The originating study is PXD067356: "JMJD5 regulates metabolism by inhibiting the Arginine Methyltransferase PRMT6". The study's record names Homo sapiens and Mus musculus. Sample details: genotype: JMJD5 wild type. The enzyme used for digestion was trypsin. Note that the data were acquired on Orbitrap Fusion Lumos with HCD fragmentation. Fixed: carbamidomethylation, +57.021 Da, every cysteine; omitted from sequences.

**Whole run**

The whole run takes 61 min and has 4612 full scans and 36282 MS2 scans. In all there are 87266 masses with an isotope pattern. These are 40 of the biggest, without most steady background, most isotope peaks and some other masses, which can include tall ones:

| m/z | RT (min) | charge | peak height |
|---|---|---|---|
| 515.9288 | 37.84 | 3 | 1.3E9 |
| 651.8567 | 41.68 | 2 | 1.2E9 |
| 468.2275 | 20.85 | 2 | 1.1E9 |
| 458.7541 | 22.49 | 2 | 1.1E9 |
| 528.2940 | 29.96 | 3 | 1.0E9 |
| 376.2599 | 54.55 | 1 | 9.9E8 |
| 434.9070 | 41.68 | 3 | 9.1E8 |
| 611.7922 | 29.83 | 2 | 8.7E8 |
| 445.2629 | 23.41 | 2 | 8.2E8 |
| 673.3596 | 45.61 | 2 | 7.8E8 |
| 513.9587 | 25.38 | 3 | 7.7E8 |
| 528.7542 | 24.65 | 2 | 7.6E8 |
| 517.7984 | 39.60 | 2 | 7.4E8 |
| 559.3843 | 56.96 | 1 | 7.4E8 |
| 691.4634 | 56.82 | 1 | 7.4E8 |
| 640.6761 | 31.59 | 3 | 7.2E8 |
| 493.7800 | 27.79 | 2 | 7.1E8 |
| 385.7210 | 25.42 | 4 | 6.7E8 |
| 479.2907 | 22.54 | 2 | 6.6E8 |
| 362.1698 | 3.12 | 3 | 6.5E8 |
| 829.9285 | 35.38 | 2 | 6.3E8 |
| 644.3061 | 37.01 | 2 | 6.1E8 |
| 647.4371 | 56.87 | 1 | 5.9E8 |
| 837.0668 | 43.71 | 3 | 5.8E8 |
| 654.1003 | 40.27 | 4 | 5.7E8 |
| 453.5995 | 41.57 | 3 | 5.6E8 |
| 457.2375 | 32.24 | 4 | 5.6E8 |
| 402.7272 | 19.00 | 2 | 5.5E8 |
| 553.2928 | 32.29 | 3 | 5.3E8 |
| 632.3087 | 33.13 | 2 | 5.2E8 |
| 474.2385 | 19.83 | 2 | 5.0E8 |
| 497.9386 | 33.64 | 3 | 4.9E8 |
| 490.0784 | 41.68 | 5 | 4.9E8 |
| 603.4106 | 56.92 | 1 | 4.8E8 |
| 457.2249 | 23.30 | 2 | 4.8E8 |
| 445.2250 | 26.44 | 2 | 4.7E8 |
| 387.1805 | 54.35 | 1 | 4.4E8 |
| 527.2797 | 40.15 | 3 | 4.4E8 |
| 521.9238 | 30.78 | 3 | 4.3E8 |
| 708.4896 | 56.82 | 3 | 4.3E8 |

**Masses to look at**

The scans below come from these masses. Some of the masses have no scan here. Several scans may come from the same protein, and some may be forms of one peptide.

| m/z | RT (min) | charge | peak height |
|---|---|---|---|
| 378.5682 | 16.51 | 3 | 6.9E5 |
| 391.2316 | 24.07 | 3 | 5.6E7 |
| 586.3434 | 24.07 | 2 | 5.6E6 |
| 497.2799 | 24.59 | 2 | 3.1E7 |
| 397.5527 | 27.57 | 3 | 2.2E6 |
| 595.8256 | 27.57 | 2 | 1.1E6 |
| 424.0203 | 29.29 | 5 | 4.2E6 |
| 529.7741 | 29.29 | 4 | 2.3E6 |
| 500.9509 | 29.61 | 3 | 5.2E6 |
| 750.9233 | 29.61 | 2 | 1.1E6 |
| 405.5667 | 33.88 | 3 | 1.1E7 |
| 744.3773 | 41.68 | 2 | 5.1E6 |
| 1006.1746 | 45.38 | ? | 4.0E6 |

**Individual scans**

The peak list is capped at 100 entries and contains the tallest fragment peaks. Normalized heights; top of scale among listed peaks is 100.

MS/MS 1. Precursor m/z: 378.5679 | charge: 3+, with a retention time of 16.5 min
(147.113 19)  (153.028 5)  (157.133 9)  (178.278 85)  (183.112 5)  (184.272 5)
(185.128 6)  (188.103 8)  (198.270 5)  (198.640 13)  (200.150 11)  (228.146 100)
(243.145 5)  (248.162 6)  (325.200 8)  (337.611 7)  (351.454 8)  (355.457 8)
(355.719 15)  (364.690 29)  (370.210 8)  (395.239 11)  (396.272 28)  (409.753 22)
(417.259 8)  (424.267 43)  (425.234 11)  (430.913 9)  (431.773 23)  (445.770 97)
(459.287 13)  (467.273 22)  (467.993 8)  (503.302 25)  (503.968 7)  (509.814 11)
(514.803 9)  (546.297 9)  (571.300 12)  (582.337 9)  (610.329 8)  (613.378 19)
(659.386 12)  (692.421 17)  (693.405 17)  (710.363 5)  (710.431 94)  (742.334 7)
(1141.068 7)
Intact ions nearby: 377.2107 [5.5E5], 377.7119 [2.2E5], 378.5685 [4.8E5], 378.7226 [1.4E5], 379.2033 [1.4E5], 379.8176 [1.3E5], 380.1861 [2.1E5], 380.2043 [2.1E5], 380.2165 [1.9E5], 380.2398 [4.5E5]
Peaks accounted for: {"147.113": "y1", "613.378": "y6", "710.431": "y7", "355.719": "y7^2", "228.146": "b2", "325.200": "b3", "424.267": "b4", "417.259": "b8^2", "445.770": "b9^2", "693.405": "y7-17", "200.150": "a2", "396.272": "a4", "467.273": "PVRGG internal"}
Peptide: RAPVPVRGGPK
ID confidence: 0.99
Protein: Interleukin enhancer-binding factor 3 (ILF3, Q12906)

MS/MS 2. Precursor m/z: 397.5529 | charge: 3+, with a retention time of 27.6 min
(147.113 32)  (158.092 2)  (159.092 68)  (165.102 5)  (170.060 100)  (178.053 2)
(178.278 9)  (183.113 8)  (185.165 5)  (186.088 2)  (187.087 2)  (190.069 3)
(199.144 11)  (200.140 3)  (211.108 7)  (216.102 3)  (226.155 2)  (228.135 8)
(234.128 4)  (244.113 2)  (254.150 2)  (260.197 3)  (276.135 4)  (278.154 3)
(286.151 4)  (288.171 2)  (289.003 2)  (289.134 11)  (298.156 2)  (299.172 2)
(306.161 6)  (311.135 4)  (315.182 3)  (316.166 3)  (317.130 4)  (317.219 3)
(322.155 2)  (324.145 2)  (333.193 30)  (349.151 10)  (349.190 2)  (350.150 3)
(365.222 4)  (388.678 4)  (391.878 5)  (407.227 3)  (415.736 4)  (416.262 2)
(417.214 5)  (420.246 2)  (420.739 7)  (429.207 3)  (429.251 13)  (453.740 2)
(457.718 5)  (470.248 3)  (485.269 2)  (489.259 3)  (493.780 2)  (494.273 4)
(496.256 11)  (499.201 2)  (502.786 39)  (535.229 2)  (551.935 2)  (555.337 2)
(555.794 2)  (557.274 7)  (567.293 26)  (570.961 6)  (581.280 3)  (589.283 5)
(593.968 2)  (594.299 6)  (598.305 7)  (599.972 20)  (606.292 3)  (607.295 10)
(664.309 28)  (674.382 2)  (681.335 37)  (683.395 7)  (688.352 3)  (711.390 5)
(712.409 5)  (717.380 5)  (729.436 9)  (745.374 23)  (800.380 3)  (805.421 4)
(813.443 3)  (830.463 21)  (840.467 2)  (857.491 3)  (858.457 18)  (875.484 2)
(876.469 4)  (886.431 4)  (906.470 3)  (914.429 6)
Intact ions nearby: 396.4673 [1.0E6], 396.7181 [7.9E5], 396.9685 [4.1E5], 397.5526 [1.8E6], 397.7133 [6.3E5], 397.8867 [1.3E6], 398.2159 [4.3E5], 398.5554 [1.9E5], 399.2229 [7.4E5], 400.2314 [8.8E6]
Peaks accounted for: {"147.113": "y1", "260.197": "y2", "317.219": "y3", "729.436": "y7", "365.222": "y7^2", "857.491": "y8", "429.251": "y8^2", "502.786": "y9^2", "485.269": "y5-17", "712.409": "y7-17", "840.467": "y8-17", "420.739": "y8-17^2", "494.273": "y9-17^2", "429.207": "b7-17^2", "914.429": "b8-17", "457.718": "b8-17^2", "306.161": "a2", "391.878": "precursor-17^3", "159.092": "imm(W)"}
Peptide: WFQARANGLK
ID confidence: 0.99
Protein: Interleukin enhancer-binding factor 3 (ILF3, Q12906) (or a close relative)

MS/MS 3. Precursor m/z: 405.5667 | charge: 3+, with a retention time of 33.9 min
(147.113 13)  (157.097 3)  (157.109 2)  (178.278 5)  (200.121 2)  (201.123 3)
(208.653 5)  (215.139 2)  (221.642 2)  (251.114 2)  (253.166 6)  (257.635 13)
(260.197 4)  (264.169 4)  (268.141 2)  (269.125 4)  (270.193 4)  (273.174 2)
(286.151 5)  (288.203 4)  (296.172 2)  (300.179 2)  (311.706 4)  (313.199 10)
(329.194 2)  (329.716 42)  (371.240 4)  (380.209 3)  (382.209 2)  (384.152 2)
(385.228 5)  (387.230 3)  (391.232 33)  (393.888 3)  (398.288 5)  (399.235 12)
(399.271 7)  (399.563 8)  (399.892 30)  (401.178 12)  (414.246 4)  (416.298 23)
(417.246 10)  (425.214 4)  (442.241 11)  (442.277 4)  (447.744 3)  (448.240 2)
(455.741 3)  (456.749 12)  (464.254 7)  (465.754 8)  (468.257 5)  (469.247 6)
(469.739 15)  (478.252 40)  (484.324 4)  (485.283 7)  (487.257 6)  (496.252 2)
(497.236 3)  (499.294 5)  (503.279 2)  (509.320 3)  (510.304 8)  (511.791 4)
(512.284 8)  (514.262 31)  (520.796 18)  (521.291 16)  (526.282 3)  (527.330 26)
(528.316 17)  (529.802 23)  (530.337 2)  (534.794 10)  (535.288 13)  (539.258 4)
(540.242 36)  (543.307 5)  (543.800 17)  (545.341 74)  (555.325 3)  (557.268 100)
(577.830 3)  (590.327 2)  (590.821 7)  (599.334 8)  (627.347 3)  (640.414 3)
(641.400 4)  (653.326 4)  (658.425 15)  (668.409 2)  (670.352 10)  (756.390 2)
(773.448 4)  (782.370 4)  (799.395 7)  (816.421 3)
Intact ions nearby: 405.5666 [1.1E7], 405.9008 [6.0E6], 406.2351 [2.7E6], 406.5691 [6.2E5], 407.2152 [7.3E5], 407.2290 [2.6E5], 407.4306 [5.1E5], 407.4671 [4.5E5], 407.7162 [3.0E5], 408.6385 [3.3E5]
Peaks accounted for: {"147.113": "y1", "260.197": "y2", "416.298": "y3", "208.653": "y3^2", "545.341": "y4", "273.174": "y4^2", "658.425": "y5", "329.716": "y5^2", "773.448": "y6", "387.230": "y6^2", "529.802": "y8^2", "157.097": "b1", "313.199": "b2", "442.241": "b3", "557.268": "b4", "670.352": "b5", "799.395": "b6", "478.252": "b7^2", "534.794": "b8^2", "398.288": "y3-18", "399.271": "y3-17", "527.330": "y4-18", "528.316": "y4-17", "264.169": "y4-18^2", "640.414": "y5-18", "641.400": "y5-17", "520.796": "y8-18^2", "521.291": "y8-17^2", "296.172": "b2-17", "425.214": "b3-17", "539.258": "b4-18", "540.242": "b4-17", "653.326": "b5-17", "782.370": "b6-17", "469.247": "b7-18^2", "469.739": "b7-17^2", "526.282": "b8-17^2", "414.246": "a3", "399.563": "precursor-18^3", "399.892": "precursor-17^3", "268.141": "RE-18 internal", "270.193": "RL internal", "286.151": "RE internal", "399.235": "LER internal", "401.178": "RED internal", "514.262": "REDL internal"}
Peptide: (carb)-LREDLERLK
ID confidence: 0.90
Protein: Small ribosomal subunit protein uS13 (RPS18, P62269)

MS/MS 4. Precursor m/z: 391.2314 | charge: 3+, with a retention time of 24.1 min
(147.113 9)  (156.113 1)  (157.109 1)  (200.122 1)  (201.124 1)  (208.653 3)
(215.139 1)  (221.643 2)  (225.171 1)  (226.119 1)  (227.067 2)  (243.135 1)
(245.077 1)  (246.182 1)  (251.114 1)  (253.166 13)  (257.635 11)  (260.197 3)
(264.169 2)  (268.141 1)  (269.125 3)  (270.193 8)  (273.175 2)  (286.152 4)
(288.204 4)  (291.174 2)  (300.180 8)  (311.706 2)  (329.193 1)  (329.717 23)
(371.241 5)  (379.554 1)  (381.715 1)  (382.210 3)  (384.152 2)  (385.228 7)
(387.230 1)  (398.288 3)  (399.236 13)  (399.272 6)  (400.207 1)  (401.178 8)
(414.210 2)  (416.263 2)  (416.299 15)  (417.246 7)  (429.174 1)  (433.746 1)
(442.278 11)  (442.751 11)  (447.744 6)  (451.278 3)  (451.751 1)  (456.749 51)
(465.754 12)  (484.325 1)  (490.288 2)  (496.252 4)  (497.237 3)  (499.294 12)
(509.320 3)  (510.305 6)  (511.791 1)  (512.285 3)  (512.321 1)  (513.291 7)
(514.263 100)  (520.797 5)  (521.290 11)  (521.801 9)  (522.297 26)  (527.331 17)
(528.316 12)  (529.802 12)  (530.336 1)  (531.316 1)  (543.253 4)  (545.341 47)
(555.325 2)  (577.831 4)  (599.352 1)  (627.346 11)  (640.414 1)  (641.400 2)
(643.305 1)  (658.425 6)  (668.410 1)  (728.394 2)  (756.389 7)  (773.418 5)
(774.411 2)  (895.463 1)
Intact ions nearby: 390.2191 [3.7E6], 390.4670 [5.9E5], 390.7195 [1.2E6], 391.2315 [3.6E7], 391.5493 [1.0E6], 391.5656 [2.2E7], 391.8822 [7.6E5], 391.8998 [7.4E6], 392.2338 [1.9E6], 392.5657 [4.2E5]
Against scan 3, the neutral mass is about 43.01 Da lighter. Recurring here: scan 3's y3, y3^2, y4, y4^2, y5, y5^2, y6^2 and y8^2. Shifted by that mass: that scan's b2 to 270.193, b3 to 399.236, b4 to 514.263, b5 to 627.346, b6 to 756.389.
Peaks accounted for: {"147.113": "y1", "260.197": "y2", "416.299": "y3", "208.653": "y3^2", "545.341": "y4", "273.175": "y4^2", "658.425": "y5", "329.717": "y5^2", "387.230": "y6^2", "451.751": "y7^2", "529.802": "y8^2", "270.193": "b2", "399.236": "b3", "200.122": "b3^2", "514.263": "b4", "257.635": "b4^2", "627.346": "b5", "756.389": "b6", "456.749": "b7^2", "513.291": "b8^2", "398.288": "y3-18", "399.272": "y3-17", "527.331": "y4-18", "528.316": "y4-17", "264.169": "y4-18^2", "640.414": "y5-18", "641.400": "y5-17", "442.751": "y7-18^2", "520.797": "y8-18^2", "521.290": "y8-17^2", "253.166": "b2-17", "382.210": "b3-17", "496.252": "b4-18", "497.237": "b4-17", "895.463": "b7-17", "447.744": "b7-18^2", "371.241": "a3", "599.352": "a5", "728.394": "a6", "385.228": "precursor-18^3", "215.139": "LE-28 internal", "227.067": "ED-18 internal", "243.135": "LE internal", "245.077": "ED internal", "268.141": "RE-18 internal", "286.152": "RE internal", "401.178": "RED internal", "512.321": "LERL internal"}
Peptide: LREDLERLK
ID confidence: 0.99
Protein: Small ribosomal subunit protein uS13 (RPS18, P62269)

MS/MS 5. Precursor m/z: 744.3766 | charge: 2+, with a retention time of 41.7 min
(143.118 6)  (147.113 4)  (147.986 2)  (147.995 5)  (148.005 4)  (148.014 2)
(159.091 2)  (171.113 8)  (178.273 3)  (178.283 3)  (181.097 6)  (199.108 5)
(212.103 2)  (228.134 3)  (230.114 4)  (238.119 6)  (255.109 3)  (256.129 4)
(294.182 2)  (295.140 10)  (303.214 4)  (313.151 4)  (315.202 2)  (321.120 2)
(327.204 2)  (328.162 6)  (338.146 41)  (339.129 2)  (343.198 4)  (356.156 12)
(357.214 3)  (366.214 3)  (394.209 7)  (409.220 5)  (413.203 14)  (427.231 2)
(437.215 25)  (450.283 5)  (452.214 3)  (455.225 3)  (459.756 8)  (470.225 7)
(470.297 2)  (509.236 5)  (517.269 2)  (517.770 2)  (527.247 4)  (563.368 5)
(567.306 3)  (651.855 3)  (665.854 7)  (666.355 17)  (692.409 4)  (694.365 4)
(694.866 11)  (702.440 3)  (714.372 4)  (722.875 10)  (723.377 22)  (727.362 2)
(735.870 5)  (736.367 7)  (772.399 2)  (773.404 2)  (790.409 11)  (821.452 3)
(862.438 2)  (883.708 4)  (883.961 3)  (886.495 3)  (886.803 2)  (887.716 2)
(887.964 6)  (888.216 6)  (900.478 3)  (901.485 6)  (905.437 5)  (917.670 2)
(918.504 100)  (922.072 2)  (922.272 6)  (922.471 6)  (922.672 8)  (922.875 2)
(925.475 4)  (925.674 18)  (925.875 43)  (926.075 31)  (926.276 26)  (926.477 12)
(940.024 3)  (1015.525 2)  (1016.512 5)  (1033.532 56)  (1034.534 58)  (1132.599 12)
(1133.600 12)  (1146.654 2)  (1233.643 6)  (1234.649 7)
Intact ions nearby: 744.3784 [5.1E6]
Peaks accounted for: {"147.113": "y1", "303.214": "y2", "450.283": "y3", "563.368": "y4", "692.409": "y5", "821.452": "y6", "918.504": "y7", "459.756": "y7^2", "1033.532": "y8", "517.269": "y8^2", "1132.599": "y9", "1233.643": "y10", "665.854": "y11^2", "694.365": "y12^2", "255.109": "b3", "356.156": "b4", "455.225": "b5", "901.485": "y7-17", "1015.525": "y8-18", "1016.512": "y8-17", "338.146": "b4-18", "437.215": "b5-18", "328.162": "a4", "427.231": "a5", "735.870": "precursor-17^2", "238.119": "GPT-18 internal", "256.129": "GPT internal", "413.203": "PTVD internal", "772.399": "PEELFR internal", "517.770": "y8^2+i", "736.367": "precursor-17^2+i", "1034.534": "y8+i", "1133.600": "y9+i", "1234.649": "y10+i"}
Peptide: (carb)-GGPTVDPEELFRK
ID confidence: 0.85
Protein: DnaJ homolog subfamily A member 3, mitochondrial (DNAJA3, Q96EY1)

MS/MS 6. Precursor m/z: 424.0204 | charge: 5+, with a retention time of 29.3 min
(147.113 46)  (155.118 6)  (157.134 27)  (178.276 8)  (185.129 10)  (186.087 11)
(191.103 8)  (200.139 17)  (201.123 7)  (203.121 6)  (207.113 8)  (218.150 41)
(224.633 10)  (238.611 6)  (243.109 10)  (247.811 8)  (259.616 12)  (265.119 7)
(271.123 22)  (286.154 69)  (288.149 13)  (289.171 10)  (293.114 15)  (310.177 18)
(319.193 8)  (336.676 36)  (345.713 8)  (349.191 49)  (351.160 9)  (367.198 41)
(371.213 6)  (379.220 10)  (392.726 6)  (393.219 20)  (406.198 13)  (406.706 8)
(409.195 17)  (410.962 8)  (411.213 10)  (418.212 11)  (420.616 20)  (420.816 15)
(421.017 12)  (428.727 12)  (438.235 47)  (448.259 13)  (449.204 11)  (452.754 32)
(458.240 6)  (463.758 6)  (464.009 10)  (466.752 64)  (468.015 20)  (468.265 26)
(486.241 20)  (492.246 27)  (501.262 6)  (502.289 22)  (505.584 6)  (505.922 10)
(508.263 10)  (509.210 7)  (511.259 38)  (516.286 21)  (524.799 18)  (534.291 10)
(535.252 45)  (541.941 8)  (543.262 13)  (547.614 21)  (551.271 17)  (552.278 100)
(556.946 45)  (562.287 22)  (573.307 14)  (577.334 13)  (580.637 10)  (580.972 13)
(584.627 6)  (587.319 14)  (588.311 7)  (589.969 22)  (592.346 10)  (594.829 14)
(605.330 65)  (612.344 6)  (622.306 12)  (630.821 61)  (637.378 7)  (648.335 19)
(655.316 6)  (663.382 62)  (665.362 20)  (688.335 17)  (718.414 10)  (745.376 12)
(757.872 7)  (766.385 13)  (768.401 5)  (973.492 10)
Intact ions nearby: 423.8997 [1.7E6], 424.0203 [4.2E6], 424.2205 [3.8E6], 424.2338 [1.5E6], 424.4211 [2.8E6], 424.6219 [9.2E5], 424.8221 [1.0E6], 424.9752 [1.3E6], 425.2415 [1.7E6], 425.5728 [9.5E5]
Peaks accounted for: {"147.113": "y1", "218.150": "y2", "349.191": "y3", "448.259": "y4", "224.633": "y4^2", "371.213": "y6^2", "247.811": "y6^3", "428.727": "y7^2", "286.154": "y7^3", "486.241": "y8^2", "543.262": "y9^2", "288.149": "b2", "336.676": "b5^2", "393.219": "b6^2", "466.752": "b7^2", "516.286": "b8^2", "573.307": "b9^2", "630.821": "b10^2", "688.335": "b11^2", "766.385": "b12^2", "511.259": "b12^3", "556.946": "b13^3", "589.969": "b14^3", "200.139": "y2-18", "201.123": "y2-17", "271.123": "b2-17", "655.316": "b5-17", "768.401": "b6-17", "458.240": "b7-17^2", "622.306": "b10-17^2", "757.872": "b12-17^2", "420.616": "precursor-17^5", "409.195": "DRH internal", "508.263": "DRHV internal", "420.816": "precursor-17^5+i", "421.017": "precursor-17^5+2i"}
Peptide: MRPMRIFVNDDRHVMAK
ID confidence: 0.99
Protein: Interleukin enhancer-binding factor 3 (ILF3, Q12906)

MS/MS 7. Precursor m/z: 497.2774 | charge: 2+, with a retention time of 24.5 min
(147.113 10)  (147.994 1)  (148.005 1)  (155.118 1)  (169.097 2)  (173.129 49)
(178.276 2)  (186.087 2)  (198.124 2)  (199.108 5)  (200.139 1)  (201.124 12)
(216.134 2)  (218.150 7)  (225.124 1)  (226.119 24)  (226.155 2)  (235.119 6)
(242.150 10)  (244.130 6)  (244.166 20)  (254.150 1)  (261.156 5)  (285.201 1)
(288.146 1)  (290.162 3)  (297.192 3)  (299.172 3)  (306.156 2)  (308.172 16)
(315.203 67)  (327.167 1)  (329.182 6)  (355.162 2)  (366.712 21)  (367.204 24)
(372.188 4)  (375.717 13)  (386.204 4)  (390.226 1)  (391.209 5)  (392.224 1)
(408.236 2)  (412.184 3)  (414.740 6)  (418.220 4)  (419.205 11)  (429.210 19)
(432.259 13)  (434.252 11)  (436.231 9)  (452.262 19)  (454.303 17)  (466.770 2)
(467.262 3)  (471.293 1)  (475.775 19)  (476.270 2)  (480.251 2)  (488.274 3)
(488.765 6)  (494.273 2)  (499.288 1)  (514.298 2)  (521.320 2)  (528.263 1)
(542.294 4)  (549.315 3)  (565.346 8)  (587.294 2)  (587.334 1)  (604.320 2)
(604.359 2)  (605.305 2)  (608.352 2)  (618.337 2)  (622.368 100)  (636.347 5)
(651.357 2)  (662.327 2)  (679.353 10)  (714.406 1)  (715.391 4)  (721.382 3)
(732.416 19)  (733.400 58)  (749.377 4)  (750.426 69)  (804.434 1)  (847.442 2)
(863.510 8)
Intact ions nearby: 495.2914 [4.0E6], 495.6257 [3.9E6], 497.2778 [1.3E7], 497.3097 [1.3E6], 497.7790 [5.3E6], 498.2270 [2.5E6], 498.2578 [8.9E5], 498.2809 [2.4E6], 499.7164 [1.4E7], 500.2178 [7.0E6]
Peaks accounted for: -
Peptide: no confident match

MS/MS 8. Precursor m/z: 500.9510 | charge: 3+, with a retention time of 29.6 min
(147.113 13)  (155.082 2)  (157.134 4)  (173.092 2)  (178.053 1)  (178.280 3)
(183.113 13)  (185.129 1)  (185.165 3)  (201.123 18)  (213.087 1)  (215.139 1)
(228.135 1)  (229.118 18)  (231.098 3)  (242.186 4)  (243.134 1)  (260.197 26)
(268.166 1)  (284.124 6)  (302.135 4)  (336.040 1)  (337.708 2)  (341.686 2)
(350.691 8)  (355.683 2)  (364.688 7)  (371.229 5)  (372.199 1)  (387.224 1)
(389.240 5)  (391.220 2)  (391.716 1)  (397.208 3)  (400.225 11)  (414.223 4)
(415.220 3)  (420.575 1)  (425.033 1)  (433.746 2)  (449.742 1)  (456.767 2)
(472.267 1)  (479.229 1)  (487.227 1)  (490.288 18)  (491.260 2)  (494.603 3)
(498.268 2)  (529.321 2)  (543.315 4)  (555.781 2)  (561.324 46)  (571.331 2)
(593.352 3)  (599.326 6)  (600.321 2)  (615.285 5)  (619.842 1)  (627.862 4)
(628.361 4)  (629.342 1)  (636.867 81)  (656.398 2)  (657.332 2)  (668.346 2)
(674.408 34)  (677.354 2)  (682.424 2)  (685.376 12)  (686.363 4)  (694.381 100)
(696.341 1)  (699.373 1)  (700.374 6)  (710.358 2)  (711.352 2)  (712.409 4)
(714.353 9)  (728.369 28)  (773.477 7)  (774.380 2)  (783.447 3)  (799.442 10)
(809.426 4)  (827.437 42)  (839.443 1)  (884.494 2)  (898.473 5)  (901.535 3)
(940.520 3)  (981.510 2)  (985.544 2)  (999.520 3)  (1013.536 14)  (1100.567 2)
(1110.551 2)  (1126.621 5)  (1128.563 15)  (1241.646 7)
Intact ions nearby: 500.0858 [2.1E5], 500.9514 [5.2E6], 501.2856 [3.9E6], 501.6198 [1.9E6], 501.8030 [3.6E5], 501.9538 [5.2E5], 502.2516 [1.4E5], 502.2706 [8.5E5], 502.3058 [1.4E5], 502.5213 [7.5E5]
Peaks accounted for: {"147.113": "y1", "260.197": "y2", "389.240": "y3", "490.288": "y4", "561.324": "y5", "674.408": "y6", "337.708": "y6^2", "773.477": "y7", "901.535": "y9", "529.321": "y10^2", "593.352": "y11^2", "636.867": "y12^2", "694.381": "y13^2", "229.118": "b2", "657.332": "b6", "728.369": "b7", "364.688": "b7^2", "827.437": "b8", "414.223": "b8^2", "940.520": "b9", "1241.646": "b12", "242.186": "y2-18", "371.229": "y3-18", "543.315": "y5-18", "656.398": "y6-18", "627.862": "y12-18^2", "685.376": "y13-18^2", "710.358": "b7-18", "355.683": "b7-18^2", "809.426": "b8-18", "201.123": "a2", "700.374": "a7", "799.442": "a8", "155.082": "AT-18 internal", "157.134": "IA-28 internal", "173.092": "AT internal", "185.129": "IA internal", "213.087": "TE-18 internal", "215.139": "EL-28 internal", "228.135": "GAV internal", "231.098": "TE internal", "243.134": "EL internal", "284.124": "ATE-18 internal", "302.135": "ATE internal", "372.199": "SQR internal", "415.220": "IATE internal", "487.227": "DSQR internal", "628.361": "y12-18^2+i"}
Peptide: LDSQRGAVIATELK
ID confidence: 0.99
Protein: Eukaryotic translation initiation factor 3 subunit D (EIF3D, O15371)

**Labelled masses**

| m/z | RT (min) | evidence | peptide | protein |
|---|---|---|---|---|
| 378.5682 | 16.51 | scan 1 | RAPVPVRGGPK | ILF3 |
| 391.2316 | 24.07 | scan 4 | LREDLERLK | RPS18 |
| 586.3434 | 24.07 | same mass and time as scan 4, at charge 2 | LREDLERLK | RPS18 |
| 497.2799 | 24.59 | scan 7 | unassigned | - |
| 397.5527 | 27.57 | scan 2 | WFQARANGLK | ILF3 (or a close relative) |
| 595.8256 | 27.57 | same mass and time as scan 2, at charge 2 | WFQARANGLK | ILF3 (or a close relative) |
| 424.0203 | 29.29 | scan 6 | MRPMRIFVNDDRHVMAK | ILF3 |
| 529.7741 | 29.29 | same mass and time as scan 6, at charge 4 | MRPMRIFVNDDRHVMAK | ILF3 |
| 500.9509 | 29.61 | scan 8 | LDSQRGAVIATELK | EIF3D |
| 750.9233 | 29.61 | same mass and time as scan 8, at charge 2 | LDSQRGAVIATELK | EIF3D |
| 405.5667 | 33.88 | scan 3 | (carb)-LREDLERLK | RPS18 |
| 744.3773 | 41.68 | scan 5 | (carb)-GGPTVDPEELFRK | DNAJA3 |
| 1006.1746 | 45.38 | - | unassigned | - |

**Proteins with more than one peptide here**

- Scans 1, 2 and 6: 3 peptides of Interleukin enhancer-binding factor 3 (ILF3, Q12906). These scans cover residues 1-17, 215-224 and 603-613 of its 894 residues. 1 of the peptides could also come from a close relative.